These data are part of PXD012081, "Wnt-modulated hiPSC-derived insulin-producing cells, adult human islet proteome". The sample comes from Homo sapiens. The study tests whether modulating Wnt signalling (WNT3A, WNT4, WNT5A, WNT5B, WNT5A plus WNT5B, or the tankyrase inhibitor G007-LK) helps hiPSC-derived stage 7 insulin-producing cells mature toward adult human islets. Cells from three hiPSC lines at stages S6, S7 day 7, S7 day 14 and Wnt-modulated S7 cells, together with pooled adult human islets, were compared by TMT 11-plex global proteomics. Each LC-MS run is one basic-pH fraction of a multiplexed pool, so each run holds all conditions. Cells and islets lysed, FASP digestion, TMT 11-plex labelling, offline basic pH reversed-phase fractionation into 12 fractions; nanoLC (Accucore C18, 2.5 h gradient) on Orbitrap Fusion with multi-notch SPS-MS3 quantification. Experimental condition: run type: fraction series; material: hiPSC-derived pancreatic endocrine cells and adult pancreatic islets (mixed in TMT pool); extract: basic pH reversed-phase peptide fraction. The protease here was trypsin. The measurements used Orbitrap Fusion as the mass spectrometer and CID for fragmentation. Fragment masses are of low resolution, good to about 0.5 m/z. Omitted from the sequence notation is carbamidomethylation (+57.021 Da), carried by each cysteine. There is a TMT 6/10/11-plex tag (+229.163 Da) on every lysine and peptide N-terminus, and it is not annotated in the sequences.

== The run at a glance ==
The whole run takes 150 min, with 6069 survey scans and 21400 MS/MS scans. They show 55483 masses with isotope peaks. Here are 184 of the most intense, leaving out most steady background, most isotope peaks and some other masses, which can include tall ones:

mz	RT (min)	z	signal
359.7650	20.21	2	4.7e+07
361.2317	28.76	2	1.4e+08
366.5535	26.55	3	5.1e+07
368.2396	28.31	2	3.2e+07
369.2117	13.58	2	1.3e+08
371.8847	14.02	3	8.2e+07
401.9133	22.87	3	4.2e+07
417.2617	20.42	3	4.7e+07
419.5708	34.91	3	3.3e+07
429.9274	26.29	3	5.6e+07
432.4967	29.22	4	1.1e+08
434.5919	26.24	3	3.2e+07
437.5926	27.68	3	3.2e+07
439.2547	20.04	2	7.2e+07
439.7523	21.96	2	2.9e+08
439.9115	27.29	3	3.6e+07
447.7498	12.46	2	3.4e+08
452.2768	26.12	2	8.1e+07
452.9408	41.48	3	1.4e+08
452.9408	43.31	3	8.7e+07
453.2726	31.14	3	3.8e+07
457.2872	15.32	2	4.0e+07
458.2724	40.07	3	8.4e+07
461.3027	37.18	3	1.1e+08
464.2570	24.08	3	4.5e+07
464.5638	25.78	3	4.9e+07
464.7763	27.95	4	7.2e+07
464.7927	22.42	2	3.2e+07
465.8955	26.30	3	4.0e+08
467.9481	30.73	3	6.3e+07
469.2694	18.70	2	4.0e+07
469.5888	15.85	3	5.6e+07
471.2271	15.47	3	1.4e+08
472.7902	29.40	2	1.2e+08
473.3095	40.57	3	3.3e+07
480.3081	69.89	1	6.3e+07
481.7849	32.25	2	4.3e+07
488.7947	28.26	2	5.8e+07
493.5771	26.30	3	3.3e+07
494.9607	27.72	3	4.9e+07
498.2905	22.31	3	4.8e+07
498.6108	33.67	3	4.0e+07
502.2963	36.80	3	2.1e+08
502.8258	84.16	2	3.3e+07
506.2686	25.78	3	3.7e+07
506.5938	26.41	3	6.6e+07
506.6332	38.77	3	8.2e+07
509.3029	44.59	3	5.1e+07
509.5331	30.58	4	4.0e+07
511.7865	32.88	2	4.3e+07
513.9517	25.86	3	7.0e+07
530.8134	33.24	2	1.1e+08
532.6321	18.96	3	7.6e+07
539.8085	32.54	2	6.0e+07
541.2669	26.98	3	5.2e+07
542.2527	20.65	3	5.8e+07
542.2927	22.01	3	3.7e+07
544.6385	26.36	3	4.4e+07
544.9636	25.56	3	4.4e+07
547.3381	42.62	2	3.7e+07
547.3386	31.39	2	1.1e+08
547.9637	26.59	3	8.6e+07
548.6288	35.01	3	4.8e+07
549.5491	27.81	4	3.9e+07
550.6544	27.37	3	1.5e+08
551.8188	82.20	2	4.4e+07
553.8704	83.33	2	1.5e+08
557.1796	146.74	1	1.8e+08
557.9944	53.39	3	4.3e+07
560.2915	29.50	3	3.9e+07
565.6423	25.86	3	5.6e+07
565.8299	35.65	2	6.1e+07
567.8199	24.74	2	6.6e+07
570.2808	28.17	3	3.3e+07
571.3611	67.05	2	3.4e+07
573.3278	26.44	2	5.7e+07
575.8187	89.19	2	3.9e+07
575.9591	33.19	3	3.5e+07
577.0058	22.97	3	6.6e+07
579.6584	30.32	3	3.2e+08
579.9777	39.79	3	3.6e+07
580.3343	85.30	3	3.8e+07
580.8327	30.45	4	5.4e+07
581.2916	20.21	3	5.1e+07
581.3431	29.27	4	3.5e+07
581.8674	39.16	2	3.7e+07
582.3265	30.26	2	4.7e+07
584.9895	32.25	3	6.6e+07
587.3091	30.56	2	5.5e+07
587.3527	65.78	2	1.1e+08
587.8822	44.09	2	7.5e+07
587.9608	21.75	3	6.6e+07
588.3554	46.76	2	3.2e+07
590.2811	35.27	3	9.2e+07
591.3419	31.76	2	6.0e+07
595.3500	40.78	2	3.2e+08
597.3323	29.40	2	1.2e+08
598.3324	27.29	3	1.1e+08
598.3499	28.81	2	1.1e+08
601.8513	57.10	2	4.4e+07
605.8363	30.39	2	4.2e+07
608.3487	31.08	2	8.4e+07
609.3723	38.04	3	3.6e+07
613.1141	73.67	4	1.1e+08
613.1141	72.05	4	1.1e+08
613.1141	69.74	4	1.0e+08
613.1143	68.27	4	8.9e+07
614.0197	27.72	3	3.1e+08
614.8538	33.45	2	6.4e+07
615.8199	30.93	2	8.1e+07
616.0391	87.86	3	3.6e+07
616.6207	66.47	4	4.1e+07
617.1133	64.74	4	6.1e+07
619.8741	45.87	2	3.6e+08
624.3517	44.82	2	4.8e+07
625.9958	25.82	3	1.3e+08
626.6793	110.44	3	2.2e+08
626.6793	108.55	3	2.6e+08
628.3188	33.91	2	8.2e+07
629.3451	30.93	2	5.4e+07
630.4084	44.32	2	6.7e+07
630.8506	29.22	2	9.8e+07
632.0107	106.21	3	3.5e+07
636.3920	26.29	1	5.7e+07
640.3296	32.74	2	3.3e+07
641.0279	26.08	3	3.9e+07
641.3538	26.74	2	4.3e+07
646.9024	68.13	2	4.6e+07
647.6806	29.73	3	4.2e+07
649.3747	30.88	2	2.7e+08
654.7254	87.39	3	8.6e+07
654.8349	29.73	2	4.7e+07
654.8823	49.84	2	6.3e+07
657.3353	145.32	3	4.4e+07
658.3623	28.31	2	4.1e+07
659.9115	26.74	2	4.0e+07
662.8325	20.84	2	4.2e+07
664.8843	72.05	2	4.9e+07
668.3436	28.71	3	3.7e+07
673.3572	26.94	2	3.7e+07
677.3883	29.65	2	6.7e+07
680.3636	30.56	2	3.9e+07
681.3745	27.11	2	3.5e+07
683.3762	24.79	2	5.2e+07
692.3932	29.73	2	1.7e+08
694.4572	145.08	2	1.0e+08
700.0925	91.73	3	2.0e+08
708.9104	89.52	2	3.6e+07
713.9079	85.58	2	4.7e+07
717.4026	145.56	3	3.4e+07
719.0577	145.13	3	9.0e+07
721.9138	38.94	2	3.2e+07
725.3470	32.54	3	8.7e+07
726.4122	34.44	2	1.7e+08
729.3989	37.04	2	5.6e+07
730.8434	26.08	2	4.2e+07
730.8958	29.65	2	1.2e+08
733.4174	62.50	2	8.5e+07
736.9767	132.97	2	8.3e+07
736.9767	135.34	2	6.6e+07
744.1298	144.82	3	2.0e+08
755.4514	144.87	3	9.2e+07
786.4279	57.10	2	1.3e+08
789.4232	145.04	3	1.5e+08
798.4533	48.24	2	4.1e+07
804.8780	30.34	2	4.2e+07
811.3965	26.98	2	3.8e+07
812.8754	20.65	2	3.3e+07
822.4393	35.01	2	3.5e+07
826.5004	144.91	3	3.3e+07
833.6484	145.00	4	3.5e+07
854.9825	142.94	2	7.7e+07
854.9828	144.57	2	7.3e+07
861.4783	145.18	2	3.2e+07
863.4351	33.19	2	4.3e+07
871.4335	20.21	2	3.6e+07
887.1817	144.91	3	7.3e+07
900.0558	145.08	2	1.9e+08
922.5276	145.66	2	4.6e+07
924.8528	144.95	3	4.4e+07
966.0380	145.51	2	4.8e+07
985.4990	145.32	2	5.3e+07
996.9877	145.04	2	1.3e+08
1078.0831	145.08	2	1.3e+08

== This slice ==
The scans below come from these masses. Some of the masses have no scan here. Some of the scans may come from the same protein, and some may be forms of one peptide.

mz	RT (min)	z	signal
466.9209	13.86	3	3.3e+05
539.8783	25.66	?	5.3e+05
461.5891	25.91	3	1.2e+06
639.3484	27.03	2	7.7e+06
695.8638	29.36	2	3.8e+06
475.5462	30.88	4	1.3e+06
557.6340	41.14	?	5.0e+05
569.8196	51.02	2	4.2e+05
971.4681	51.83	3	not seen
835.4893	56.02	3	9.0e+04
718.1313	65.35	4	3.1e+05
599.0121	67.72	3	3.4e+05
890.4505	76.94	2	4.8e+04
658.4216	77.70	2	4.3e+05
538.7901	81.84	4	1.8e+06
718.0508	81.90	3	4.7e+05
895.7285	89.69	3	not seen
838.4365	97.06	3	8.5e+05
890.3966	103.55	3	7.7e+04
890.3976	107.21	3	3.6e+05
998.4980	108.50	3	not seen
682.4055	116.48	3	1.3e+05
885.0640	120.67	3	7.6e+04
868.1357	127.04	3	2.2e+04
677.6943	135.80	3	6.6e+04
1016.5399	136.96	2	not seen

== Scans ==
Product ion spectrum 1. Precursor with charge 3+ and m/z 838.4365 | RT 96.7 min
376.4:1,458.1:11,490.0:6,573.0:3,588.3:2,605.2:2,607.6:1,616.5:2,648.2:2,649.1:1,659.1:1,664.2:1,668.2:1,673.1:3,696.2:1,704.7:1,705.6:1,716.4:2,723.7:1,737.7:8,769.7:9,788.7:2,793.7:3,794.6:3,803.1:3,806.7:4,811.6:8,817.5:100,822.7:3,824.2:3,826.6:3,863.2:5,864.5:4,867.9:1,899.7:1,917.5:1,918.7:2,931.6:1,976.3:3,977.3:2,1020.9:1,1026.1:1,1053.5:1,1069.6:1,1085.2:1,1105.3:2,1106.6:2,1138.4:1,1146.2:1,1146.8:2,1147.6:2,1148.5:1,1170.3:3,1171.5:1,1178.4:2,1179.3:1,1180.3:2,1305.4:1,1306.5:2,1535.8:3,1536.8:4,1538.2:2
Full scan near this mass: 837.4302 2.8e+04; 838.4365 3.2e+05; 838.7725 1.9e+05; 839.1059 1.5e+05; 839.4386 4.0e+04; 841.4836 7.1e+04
Top candidate: M[Oxidation]KEDTESLEIFQNEVAR
Posterior probability: 99%
Matched peaks: b9^2 769.7, y8 976.3, y8 iso1 977.3, y9 1105.3, b16^2 1170.3, y13 1535.8, y13 iso1 1536.8

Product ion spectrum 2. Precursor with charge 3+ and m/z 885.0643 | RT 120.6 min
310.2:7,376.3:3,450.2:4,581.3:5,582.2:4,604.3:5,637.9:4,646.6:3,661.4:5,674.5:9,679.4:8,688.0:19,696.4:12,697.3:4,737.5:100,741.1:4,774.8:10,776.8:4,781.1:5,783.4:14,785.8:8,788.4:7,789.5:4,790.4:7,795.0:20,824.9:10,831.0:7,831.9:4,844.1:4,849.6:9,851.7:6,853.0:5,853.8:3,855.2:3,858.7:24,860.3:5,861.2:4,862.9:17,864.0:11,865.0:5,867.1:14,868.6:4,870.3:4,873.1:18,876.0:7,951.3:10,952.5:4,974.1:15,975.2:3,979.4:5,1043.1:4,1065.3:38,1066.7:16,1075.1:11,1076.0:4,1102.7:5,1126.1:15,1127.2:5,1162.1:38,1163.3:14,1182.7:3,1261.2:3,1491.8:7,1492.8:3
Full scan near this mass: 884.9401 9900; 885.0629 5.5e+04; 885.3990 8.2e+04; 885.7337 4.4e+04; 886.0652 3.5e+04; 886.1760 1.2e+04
Top candidate: TIMVNYNPETVSTDYDMCDR
Posterior probability: 99%
Matched peaks: b10^2 or y5 696.4, y13-H2O^2 785.8, b5 788.4, b5 iso1 789.5, y13^2 795.0, y14^2 851.7, b6 951.3, b6 iso1 952.5, y7 974.1, y7 iso1 975.2, b15^2 979.4, b7 1065.3, y8 1075.1, y8 iso1 1076.0, y9 1162.1, y9 iso1 1163.3, y10 1261.2

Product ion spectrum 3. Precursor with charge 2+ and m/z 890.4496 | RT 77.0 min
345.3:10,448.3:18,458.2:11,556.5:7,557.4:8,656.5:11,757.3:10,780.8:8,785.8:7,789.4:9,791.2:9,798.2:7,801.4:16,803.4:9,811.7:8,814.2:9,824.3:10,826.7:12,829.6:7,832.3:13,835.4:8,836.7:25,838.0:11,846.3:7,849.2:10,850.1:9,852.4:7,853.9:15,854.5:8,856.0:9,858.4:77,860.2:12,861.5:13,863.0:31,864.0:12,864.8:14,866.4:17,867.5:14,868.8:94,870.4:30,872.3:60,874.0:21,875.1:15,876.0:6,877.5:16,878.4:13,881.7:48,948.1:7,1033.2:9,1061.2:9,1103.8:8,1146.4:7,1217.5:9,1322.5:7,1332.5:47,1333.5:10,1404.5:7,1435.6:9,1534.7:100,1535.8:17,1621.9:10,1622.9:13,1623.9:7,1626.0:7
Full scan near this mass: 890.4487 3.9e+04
Top candidate: DISSSLNSLADSN[Deamidated]AR
Posterior probability: 95%
Matched peaks: b1 345.3, y4 448.3, b2 458.2, b6 832.3, parent-H2O^2 881.7, b8 1033.2, b9 1146.4, b10 or y12-H2O 1217.5, y13 1322.5, b11 1332.5, b11 iso1 1333.5, y14 1435.6, b13 1534.7, b13 iso1 1535.8

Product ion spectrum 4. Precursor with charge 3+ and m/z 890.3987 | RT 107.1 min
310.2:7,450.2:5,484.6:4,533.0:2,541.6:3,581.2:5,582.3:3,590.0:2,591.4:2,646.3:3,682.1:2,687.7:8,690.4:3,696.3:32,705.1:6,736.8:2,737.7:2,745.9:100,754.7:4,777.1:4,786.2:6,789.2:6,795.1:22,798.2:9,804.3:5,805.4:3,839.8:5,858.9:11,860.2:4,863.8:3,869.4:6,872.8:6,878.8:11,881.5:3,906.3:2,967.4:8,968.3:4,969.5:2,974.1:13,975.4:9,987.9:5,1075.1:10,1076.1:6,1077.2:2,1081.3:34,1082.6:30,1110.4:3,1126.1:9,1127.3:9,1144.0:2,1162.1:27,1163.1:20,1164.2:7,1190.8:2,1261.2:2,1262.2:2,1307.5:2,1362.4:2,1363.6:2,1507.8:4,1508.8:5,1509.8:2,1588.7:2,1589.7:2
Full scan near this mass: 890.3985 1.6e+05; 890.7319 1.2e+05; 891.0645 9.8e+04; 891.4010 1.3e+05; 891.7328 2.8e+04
Against scan 2, this peptide measures about 16.00 Da heavier. Shared peaks include scan 2's y7, y8, y9, y10 and y13^2. Moved by the same mass: scan 2's b5 to 804.3, b6 to 967.4, b7 to 1081.3.
Top candidate: TIM[Oxidation]VNYNPETVSTDYDMCDR
Posterior probability: 99%
Matched peaks: b4 690.4, y5 or b10-H2O^2 696.3, y12^2 745.9, y13^2 795.1, b12^2 798.2, b5 804.3, b5 iso1 805.4, y6 858.9, b6 967.4, b6 iso1 968.3, y7 974.1, y8 1075.1, y8 iso1 1076.1, b7 1081.3, b17^2 1110.4, y9 1162.1, y9 iso1 1163.1, y10 1261.2, y10 iso1 1262.2, b9 1307.5, y11 1362.4

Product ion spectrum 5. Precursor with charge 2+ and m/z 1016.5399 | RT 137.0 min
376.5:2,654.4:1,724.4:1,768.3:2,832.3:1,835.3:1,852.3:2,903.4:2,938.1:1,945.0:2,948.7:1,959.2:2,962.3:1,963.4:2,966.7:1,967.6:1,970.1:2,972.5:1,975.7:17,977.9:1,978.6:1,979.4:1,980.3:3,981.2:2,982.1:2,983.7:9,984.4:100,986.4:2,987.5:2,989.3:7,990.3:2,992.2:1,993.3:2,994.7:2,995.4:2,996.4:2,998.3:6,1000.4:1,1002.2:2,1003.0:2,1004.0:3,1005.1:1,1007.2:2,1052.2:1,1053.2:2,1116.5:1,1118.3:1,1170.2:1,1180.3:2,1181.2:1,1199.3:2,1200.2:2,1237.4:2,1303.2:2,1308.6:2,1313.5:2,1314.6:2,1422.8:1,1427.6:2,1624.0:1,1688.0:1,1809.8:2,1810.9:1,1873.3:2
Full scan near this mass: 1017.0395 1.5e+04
Top candidate: DM[Oxidation]ILNFAEQNSFK via the M+1 peak
Posterior probability: 50%
Also possible: DM[Oxidation]ILN[Deamidated]FAEQNSFK [20%]
Matched peaks under the best match: y9 1313.5

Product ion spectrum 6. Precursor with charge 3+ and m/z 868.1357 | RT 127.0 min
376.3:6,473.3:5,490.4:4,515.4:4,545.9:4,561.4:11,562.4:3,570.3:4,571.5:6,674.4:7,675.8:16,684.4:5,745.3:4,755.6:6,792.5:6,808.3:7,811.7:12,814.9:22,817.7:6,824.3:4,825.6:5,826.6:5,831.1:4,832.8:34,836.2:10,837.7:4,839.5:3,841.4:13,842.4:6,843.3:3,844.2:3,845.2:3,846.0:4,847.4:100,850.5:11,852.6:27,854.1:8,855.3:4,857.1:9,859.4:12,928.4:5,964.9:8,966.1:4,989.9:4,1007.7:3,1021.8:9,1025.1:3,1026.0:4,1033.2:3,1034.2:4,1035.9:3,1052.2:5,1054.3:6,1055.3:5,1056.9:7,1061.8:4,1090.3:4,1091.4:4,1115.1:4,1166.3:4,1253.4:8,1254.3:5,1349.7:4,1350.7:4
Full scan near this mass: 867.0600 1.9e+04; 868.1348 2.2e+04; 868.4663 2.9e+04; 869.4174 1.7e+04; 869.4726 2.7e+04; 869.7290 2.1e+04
Top candidate: EGAM[Oxidation]SAQLGYPVVGWHIANK
Posterior probability: 99%
Matched peaks: y1 376.3, y2 490.4, y3 561.4, y3 iso1 562.4, y4 674.4, b11^2 or y10^2 675.8, b6 792.5, y5 811.7, b16^2 964.9, b17^2 1021.8, y10 1349.7, b11 1350.7

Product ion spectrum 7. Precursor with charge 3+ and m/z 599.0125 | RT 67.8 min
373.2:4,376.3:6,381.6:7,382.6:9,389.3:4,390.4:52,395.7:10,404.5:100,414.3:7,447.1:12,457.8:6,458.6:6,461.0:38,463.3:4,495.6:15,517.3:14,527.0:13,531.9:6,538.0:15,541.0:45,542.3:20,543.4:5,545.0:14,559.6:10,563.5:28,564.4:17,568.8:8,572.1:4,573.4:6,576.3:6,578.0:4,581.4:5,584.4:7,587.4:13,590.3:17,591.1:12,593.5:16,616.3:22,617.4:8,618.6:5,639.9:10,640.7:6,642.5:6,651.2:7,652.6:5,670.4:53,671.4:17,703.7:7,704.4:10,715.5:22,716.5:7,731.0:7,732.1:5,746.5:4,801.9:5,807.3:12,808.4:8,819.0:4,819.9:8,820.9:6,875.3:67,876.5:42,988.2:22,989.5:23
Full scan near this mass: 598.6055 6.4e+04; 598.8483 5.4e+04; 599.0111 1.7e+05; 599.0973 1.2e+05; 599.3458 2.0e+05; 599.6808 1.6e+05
Top candidate: ALQQHLCVVQLTR
Posterior probability: 99%
Matched peaks: y3 389.3, b5^2 404.5, b2 414.3, b6^2 461.0, y4 517.3, b7^2 541.0, b3 542.3, b3 iso1 543.4, y9^2 563.5, b8^2 590.3, y5 616.3, y5 iso1 617.4, b9^2 639.9, b4 670.4, b4 iso1 671.4, y6 715.5, y6 iso1 716.5, b5 807.3, b5 iso1 808.4, y7 875.3

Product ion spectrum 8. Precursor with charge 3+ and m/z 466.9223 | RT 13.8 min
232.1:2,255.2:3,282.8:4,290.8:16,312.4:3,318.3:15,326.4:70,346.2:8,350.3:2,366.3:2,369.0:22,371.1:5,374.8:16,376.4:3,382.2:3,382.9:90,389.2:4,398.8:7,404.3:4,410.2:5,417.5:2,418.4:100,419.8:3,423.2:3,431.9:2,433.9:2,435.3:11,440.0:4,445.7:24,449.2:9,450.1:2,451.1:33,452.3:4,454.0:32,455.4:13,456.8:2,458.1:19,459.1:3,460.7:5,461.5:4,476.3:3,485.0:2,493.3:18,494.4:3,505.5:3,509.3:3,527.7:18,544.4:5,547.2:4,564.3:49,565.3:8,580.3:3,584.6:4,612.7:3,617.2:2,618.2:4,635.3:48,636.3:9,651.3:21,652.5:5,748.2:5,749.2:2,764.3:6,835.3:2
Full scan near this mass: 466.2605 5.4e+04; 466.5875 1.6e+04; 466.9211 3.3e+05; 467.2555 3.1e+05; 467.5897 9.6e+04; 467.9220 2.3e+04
Top candidate: HAAAALAAM[Oxidation]NGR
Posterior probability: 99%
Matched peaks: y2 232.1, b4^2 290.8, y6^2 318.3, b5^2 326.4, y3 346.2, y7^2 374.8, b6^2 382.9, b7^2 418.4, y9^2 445.7, b8^2 454.0, y4 493.3, y4 iso1 494.4, b3 509.3, b9^2 527.7, y5-NH3 547.2, y5 564.3, y5 iso1 565.3, b4 580.3, y6 635.3, y6 iso1 636.3, b5 651.3, b5 iso1 652.5

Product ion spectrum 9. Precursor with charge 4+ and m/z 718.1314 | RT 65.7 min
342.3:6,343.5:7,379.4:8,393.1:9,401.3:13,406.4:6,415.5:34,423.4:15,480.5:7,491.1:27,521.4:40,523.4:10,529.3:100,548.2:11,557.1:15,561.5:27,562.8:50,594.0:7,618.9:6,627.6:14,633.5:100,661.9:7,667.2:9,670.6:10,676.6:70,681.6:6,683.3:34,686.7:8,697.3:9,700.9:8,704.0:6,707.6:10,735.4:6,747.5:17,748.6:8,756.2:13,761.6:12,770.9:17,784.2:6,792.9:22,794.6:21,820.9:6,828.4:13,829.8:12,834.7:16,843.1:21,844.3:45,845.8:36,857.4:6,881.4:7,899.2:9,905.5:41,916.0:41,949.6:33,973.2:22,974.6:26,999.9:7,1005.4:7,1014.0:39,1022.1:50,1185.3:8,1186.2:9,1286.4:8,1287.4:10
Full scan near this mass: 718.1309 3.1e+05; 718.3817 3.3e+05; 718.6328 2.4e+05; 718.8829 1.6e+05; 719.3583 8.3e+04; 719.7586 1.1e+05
Top candidate: RAAATQPDAKDTPDEPWAFPAR
Posterior probability: 99%
Matched peaks: y5 561.5, y16^3 681.6, b5-NH3 683.3, y6 747.5, y6 iso1 748.6, b11^2 792.9, b6 828.4, b12^2 843.1, y7 844.3, b21^3 899.2, y15^2 or y8 973.2, b15^2 1014.0, y11 1286.4

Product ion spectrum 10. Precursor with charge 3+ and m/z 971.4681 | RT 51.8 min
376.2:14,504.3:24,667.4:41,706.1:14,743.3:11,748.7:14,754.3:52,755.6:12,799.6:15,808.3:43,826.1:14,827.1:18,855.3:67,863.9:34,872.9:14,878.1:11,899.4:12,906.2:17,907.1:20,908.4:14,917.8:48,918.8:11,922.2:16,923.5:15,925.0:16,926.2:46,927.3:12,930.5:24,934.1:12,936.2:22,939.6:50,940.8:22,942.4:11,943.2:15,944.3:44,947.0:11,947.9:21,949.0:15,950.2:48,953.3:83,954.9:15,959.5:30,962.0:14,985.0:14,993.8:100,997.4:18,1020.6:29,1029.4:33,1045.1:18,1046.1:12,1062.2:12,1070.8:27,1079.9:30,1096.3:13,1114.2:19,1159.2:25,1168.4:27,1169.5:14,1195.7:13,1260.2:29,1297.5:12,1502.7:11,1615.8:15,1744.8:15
Top candidate: QSYCNYNTGGQLEGNAATSYQK
Posterior probability: 99%
Matched peaks: y1 376.2, y2 504.3, y3 667.4, y11^2 706.1, y4 754.3, b12^2 808.3, y14^2 827.1, y5 855.3, b13-H2O^2 863.9, b13^2 872.9, y6-H2O 908.4, y6 926.2, y6 iso1 927.3, b16-H2O^2 985.0, b16^2 993.8, y7 997.4, b17-H2O^2 1020.6, b17^2 1029.4, b18-H2O^2 1070.8, b18^2 1079.9, b7 1159.2, y9 1168.4, y9 iso1 1169.5, b8 or b21-H2O^2 1260.2, y10 1297.5, b11 1502.7

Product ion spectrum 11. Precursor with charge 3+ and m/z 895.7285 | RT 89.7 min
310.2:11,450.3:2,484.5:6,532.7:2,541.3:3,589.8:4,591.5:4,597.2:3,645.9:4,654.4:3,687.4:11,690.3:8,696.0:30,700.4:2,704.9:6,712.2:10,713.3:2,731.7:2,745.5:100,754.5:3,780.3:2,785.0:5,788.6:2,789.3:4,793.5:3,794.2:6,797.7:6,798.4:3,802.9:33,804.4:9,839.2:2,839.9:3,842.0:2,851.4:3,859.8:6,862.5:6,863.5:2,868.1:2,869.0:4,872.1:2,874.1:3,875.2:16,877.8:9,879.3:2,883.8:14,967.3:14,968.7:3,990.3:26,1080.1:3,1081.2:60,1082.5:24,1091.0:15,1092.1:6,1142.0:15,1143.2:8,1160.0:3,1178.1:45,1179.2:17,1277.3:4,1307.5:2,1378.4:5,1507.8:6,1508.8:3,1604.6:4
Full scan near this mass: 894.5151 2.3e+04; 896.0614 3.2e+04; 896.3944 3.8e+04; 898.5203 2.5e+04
Against scan 4, this peptide measures about 15.99 Da heavier. Recurring here: that scan's b4, b5, b6, b7 and b9. Shifted by that mass: scan 4's y6 to 875.2, y7 to 990.3, y8 to 1091.0, y10 to 1277.3, y11 to 1378.4.
Top candidate: TIM[Oxidation]VNYNPETVSTDYDM[Oxidation]CDR
Posterior probability: 99%
Matched peaks: y3 450.3, y4 597.2, b4 690.3, b10-H2O^2 696.0, b10^2 704.9, y5 712.2, y5 iso1 713.3, b11-H2O^2 745.5, b12^2 797.7, y13^2 802.9, b5 804.4, y14^2 859.8, y6 875.2, b6 967.3, y7 990.3, b7 1081.2, y8 1091.0, y8 iso1 1092.1, y19^2 or y9 1178.1, y10 1277.3, b9 1307.5, y11 1378.4, b11 1507.8, b11 iso1 1508.8, y13 1604.6

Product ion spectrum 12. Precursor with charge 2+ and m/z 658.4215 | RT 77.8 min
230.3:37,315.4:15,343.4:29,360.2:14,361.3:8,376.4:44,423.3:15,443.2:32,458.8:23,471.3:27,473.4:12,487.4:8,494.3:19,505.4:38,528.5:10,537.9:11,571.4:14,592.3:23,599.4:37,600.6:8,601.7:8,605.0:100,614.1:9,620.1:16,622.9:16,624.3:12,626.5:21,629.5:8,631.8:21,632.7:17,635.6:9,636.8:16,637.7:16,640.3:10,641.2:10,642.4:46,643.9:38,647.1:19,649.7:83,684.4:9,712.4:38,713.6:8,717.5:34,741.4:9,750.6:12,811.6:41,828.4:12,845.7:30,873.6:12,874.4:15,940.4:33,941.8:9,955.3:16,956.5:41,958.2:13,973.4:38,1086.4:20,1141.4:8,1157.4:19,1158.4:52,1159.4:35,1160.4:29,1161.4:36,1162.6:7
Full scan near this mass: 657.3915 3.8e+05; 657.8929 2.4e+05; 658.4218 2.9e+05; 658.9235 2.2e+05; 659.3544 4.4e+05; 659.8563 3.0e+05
Top candidate: LQQLVEK
Posterior probability: 95%
Matched peaks: a1 315.4, b1 343.4, y1 376.4, y5^2 423.3, a2 443.2, b2 471.3, y2 505.4, a3 571.4, b3 599.4, b3 iso1 600.6, parent-H2O^2 649.7, b4 712.4, b4 iso1 713.6, y4 717.5, b5 811.6, y5 845.7, b6 940.4, y6 973.4

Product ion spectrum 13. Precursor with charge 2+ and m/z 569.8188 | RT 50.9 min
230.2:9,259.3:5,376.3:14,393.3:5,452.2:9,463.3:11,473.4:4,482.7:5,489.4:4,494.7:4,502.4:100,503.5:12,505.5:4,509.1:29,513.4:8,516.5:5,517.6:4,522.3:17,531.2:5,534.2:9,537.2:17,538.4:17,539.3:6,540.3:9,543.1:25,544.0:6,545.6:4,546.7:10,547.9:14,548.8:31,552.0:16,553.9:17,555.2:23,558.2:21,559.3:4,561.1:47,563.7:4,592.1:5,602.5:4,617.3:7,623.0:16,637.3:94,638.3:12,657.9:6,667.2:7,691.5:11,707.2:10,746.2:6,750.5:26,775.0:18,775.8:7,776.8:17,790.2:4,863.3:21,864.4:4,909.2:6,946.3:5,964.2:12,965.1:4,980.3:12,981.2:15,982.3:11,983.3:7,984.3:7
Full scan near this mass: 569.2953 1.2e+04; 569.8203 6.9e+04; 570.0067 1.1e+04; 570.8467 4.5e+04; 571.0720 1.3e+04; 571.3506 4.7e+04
Top candidate: YEDLLTR
Posterior probability: 99%
Matched peaks: b1 393.3, y4 502.4, y4 iso1 503.5, b2 522.3, parent-H2O^2 561.1, y5 617.3, b3 637.3, b3 iso1 638.3, b4 750.5

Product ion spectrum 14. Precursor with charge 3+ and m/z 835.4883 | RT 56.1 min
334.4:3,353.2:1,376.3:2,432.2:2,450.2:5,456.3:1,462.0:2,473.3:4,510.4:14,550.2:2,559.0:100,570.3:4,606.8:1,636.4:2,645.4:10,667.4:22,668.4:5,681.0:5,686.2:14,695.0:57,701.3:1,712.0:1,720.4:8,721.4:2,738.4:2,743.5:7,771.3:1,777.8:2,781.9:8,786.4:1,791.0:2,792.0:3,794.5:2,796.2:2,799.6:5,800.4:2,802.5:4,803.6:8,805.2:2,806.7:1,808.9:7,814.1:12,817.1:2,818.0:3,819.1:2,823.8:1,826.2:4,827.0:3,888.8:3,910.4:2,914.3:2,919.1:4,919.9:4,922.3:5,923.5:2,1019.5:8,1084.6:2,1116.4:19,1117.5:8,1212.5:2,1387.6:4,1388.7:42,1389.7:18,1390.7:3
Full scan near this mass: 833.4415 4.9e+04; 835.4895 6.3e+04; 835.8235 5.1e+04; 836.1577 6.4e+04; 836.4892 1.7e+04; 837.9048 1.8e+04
Top candidate: NKPGPYSSVPPPSAPPPK
Posterior probability: 99%
Matched peaks: y4^2 334.4, y2 473.3, y8^2 510.4, y9^2 559.0, y3 570.3, b8^2 645.4, y4 667.4, y4 iso1 668.4, b9^2 695.0, y5-H2O 720.4, y5-H2O iso1 721.4, b10^2 743.5, b11^2 792.0, y7 922.3, y8 1019.5, y9 1116.4, y9 iso1 1117.5, b9 1388.7

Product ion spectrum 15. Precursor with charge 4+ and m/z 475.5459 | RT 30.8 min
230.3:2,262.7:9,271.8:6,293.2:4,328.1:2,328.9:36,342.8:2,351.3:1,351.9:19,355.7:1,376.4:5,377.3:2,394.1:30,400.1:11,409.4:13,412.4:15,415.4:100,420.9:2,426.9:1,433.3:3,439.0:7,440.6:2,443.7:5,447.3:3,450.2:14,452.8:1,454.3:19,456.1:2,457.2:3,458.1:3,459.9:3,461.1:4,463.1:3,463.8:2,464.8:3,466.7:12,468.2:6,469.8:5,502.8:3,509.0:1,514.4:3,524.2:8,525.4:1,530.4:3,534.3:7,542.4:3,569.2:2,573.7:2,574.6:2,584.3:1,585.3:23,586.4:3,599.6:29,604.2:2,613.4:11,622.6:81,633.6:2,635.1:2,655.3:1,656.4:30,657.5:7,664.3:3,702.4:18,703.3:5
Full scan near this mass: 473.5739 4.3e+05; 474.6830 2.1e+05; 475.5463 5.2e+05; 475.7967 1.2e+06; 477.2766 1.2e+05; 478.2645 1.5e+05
Top candidate: VAGGAAPSKPASAK
Posterior probability: 99%
Matched peaks: b6^2 328.9, y5^2 351.9, y1 376.4, y1 iso1 377.3, b2 400.1, y8^3 415.4, y2 447.3, b3 457.2, b4 514.4, y13^3 524.2, y3 534.3, b5 585.3, b5 iso1 586.4, b9^2 599.6, y8-H2O^2 613.4, y8^2 622.6, b6 656.4, b6 iso1 657.5, y5 702.4, y5 iso1 703.3

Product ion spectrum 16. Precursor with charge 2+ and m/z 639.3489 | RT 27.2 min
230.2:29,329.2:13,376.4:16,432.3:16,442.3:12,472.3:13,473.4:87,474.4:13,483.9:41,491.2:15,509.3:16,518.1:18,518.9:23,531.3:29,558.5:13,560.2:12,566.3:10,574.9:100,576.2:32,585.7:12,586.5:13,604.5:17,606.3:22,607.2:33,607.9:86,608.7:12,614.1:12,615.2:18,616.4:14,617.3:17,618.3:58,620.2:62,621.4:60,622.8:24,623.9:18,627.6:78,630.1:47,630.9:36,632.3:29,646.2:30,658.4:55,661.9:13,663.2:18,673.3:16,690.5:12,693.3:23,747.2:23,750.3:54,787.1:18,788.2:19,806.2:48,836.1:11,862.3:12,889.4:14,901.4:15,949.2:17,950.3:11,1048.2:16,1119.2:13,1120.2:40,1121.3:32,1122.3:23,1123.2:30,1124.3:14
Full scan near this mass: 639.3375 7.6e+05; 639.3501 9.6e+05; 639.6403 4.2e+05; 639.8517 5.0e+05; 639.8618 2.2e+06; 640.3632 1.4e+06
Top candidate: QDANM[Oxidation]PK
Posterior probability: 40%
Matched peaks: y1 376.4, y2 or b2 473.4, y3 620.2, parent-H2O^2 630.1, b4 658.4

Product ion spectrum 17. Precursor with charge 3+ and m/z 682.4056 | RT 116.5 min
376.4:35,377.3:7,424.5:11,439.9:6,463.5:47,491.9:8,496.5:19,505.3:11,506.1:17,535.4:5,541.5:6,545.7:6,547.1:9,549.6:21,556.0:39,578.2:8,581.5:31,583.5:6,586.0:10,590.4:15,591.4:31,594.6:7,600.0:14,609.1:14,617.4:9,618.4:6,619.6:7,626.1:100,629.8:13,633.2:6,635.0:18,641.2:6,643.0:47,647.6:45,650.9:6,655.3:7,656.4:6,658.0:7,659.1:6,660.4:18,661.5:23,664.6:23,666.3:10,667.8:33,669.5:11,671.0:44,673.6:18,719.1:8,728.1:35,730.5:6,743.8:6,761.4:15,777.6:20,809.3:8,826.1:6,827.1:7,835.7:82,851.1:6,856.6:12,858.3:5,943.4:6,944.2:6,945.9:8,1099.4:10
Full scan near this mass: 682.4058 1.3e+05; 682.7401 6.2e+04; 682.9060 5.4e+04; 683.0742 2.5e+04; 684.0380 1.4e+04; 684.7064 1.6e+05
Top candidate: VVAPNVSLTSAVSQSK
Posterior probability: 90%
Matched peaks: y1 376.4, y1 iso1 377.3, y2 463.5, b8-H2O^2 496.5, b8^2 505.3, b9-H2O^2 547.1, b9^2 556.0, b10-H2O^2 590.4, y3 591.4, b11-H2O^2 626.1, b11^2 635.0, y4-NH3 661.5, b13-H2O^2 719.1, b13^2 728.1, y5 777.6, b15^2 835.7

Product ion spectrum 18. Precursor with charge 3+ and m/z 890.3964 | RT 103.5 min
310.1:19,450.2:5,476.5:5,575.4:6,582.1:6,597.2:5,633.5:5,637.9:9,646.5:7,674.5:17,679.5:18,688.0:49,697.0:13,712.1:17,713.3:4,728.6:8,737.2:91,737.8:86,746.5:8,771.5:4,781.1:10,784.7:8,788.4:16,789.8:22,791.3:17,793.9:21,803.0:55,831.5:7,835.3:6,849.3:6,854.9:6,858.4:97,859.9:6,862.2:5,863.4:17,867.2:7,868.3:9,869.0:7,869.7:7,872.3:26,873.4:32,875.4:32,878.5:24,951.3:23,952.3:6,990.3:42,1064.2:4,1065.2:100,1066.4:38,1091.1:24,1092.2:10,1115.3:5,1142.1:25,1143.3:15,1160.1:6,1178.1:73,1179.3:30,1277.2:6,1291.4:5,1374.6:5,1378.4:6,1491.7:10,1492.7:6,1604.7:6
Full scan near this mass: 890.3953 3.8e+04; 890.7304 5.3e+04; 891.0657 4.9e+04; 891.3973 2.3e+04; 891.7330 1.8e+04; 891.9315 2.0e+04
Against scan 11, this peptide measures about 16.00 Da lighter. The peaks in common include scan 11's y6, y7, y8, y10, y11, y13, y13^2 and y14^2. Moved by the same mass: that scan's b4 to 674.5, b5 to 788.4, b6 to 951.3, b7 to 1065.2, b9 to 1291.4.
Top candidate: TIMVNYNPETVSTDYDM[Oxidation]CDR
Posterior probability: 99%
Matched peaks: y3 450.2, b3 575.4, y4 597.2, b4 674.5, b10-H2O^2 688.0, b10^2 697.0, y5 712.1, b11-H2O^2 737.2, b11^2 746.5, b5 788.4, b12^2 789.8, y13^2 803.0, b13-H2O^2 831.5, y14^2 859.9, y6 875.4, b6 951.3, b6 iso1 952.3, y7 990.3, b7 1065.2, b7 iso1 1066.4, y8 1091.1, y8 iso1 1092.2, y9 1178.1, y9 iso1 1179.3, y10 1277.2, b9 1291.4, b10-H2O 1374.6, y11 1378.4, b11 1491.7, b11 iso1 1492.7, y13 1604.7

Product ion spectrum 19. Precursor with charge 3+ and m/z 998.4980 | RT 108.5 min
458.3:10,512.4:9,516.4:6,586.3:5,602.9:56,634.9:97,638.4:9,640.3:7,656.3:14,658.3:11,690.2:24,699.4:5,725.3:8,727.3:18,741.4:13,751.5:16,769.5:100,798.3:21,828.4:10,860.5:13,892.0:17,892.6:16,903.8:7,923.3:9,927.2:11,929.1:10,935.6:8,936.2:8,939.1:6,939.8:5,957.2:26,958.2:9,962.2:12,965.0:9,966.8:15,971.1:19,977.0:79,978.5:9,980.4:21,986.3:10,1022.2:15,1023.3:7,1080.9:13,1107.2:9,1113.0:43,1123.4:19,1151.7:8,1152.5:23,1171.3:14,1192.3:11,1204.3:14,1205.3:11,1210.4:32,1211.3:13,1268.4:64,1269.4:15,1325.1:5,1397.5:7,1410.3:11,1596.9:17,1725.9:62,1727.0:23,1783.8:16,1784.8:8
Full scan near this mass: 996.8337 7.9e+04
Top candidate: DLPTIPGVTSPSSDEPPM[Oxidation]EASQSHLR
Posterior probability: 99%
Matched peaks: b2 458.3, y4 512.4, y10^2 586.3, y11^2 634.9, y5 640.3, b4 656.3, y12^2 699.4, y6 727.3, b13^2 or a5 741.4, b5-H2O 751.5, b5 769.5, y7 798.3, y16^2 892.6, b7 923.3, y8 927.2, y17^2 936.2, y18^2 986.3, y21^2 1113.0, b9 1123.4, y10 1171.3, b10 1210.4, b10 iso1 1211.3, y11 1268.4, y11 iso1 1269.4, y25^2 1325.1, y12 1397.5, b25^2 1410.3, b14 1596.9, b15 1725.9, b15 iso1 1727.0, y16 1783.8, y16 iso1 1784.8

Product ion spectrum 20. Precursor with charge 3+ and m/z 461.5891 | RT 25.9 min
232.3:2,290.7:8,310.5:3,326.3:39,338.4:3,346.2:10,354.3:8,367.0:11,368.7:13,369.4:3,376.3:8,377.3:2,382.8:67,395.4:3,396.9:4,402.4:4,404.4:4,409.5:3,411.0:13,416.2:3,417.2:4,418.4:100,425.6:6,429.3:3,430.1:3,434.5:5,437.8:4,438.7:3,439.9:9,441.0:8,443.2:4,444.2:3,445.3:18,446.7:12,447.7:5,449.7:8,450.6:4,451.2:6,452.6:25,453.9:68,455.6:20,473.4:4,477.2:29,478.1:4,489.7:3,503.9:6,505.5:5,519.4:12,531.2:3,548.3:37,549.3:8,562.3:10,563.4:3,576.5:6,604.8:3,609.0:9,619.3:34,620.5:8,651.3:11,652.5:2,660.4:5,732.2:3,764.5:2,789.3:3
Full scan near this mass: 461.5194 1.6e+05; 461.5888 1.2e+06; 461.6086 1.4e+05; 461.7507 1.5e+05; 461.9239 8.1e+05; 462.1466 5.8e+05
Relative to scan 8, the neutral mass is about 16.00 Da lighter. The peaks in common include that scan's b5, b5^2, b6^2, b7^2, b8^2 and y3. Shifted by that mass, divided by the ion's charge: that scan's b9^2 to 519.4, y4 to 477.2, y5 to 548.3, y6 to 619.3, y7^2 to 367.0.
Top candidate: HAAAALAAMNGR
Posterior probability: 99%
Matched peaks: b5^2 326.3, y3 346.2, y7^2 367.0, b6^2 382.8, y8^2 402.4, b7^2 418.4, y9^2 437.8, b8^2 453.9, parent-H2O^3 455.6, y10^2 473.4, y4 477.2, y4 iso1 478.1, b9^2 519.4, y5 548.3, y5 iso1 549.3, b4-H2O 562.3, b4-H2O iso1 563.4, b11^2 604.8, y6 619.3, b5 651.3, b5 iso1 652.5, b6 764.5

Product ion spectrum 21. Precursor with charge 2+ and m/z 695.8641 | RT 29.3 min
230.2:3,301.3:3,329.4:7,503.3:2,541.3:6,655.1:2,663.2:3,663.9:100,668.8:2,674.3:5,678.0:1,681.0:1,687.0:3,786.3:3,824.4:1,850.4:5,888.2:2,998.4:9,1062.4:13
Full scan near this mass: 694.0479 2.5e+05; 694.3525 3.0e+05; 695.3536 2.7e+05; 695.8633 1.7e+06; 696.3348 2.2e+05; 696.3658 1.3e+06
Top candidate: VPDM[Oxidation]AEIQSR
Posterior probability: 90%
Matched peaks: a1 301.3, b1 329.4, y4 503.3, b3 541.3, parent-H2O^2 687.0, y7 850.4, y9 1062.4

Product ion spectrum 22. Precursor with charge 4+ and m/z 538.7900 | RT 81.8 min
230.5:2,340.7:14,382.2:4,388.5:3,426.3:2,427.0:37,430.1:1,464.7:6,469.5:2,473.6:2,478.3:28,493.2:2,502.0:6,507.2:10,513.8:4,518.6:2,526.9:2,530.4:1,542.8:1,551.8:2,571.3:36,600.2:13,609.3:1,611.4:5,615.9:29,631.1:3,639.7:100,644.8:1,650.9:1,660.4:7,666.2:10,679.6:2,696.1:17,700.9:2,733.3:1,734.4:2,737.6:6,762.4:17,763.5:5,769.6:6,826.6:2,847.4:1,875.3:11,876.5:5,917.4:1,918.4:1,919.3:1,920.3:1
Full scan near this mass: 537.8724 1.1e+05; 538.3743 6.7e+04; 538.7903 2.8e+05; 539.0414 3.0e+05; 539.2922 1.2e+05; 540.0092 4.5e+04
Top candidate: GTINFLHADCDKFR
Posterior probability: 99%
Matched peaks: y3^2 340.7, b2 388.5, y8^3 427.0, y9^3 464.7, b7^2 507.2, y7^2 571.3, b9^2 600.2, y8^2 639.7, y3 679.6, y9^2 696.1, b11^2 737.6, b5 762.4, b5 iso1 763.5, y10^2 769.6

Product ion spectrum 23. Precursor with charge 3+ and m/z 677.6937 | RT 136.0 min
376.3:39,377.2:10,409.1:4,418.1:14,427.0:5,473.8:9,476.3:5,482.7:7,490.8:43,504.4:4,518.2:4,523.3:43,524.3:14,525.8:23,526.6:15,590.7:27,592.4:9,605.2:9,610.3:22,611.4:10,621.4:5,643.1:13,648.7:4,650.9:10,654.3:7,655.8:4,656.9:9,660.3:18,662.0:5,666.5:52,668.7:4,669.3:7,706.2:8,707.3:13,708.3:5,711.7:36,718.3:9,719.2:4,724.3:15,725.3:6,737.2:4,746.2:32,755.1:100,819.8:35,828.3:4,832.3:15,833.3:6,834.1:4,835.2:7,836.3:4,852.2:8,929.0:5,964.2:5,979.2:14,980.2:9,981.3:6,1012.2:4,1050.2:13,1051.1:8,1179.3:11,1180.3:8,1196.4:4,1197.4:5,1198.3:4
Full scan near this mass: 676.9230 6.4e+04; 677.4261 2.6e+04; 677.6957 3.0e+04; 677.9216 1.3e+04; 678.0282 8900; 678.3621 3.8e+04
Top candidate: DM[Oxidation]ILNFAEQNSFK
Posterior probability: 99%
Matched peaks: y1 376.3, y1 iso1 377.2, y2 523.3, y2 iso1 524.3, b7^2 525.8, b8^2 590.7, b3 605.2, y3 610.3, y3 iso1 611.4, b9^2 654.3, y4-H2O 706.2, y4-NH3 707.3, y4-NH3 iso1 708.3, b10^2 711.7, b4 718.3, b4 iso1 719.2, y4 724.3, y4 iso1 725.3, b11^2 755.1, b12^2 828.3, b5 832.3, b5 iso1 833.3, y5 852.2, b6 979.2, b6 iso1 980.2

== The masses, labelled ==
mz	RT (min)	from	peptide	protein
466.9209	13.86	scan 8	HAAAALAAM[Oxidation]NGR	TIA1
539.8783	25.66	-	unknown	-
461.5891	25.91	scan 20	HAAAALAAMNGR	TIA1
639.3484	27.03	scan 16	QDANM[Oxidation]PK (only a guess)	CKAP2, if the peptide is right
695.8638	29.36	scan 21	VPDM[Oxidation]AEIQSR	PNPLA6
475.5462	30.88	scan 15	VAGGAAPSKPASAK	NOLC1
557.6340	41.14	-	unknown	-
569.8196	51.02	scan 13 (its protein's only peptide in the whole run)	YEDLLTR	GDF15 (rests on one peptide)
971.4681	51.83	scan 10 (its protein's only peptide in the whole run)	QSYCNYNTGGQLEGNAATSYQK	KIF1B (rests on one peptide)
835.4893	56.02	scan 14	NKPGPYSSVPPPSAPPPK	NOLC1
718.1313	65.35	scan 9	RAAATQPDAKDTPDEPWAFPAR	SND1
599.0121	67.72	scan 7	ALQQHLCVVQLTR	NAA25
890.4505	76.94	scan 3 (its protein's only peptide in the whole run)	DISSSLNSLADSN[Deamidated]AR	MTA2 (rests on one peptide)
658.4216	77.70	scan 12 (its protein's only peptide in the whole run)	LQQLVEK	SALL2 (rests on one peptide)
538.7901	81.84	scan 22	GTINFLHADCDKFR	ERP44
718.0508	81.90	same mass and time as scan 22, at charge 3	GTINFLHADCDKFR	ERP44
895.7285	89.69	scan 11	TIM[Oxidation]VNYNPETVSTDYDM[Oxidation]CDR	CAD
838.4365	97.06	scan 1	M[Oxidation]KEDTESLEIFQNEVAR	ERP44
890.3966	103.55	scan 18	TIMVNYNPETVSTDYDM[Oxidation]CDR	CAD
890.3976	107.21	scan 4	TIM[Oxidation]VNYNPETVSTDYDMCDR	CAD
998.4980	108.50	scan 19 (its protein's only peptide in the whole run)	DLPTIPGVTSPSSDEPPM[Oxidation]EASQSHLR	EIF4EBP1 (rests on one peptide)
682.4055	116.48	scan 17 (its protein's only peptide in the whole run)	VVAPNVSLTSAVSQSK	SKIL (rests on one peptide)
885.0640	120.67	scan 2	TIMVNYNPETVSTDYDMCDR	CAD
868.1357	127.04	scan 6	EGAM[Oxidation]SAQLGYPVVGWHIANK	DAG1
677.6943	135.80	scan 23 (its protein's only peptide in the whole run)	DM[Oxidation]ILNFAEQNSFK	PFKFB2 (rests on one peptide)
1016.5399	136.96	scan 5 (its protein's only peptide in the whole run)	DM[Oxidation]ILNFAEQNSFK via the M+1 peak (uncertain)	PFKFB2, if the peptide is right (rests on one peptide)

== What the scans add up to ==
- Scans 1 and 22: 2 peptides of Endoplasmic reticulum resident protein 44 (ERP44, Q9BS26). These scans cover residues 269-285 and 292-305 of its 406 residues.
- Scans 14 and 15: 2 peptides of Nucleolar and coiled-body phosphoprotein 1 (NOLC1, Q14978). These scans cover residues 284-301 and 497-510 of its 699 residues.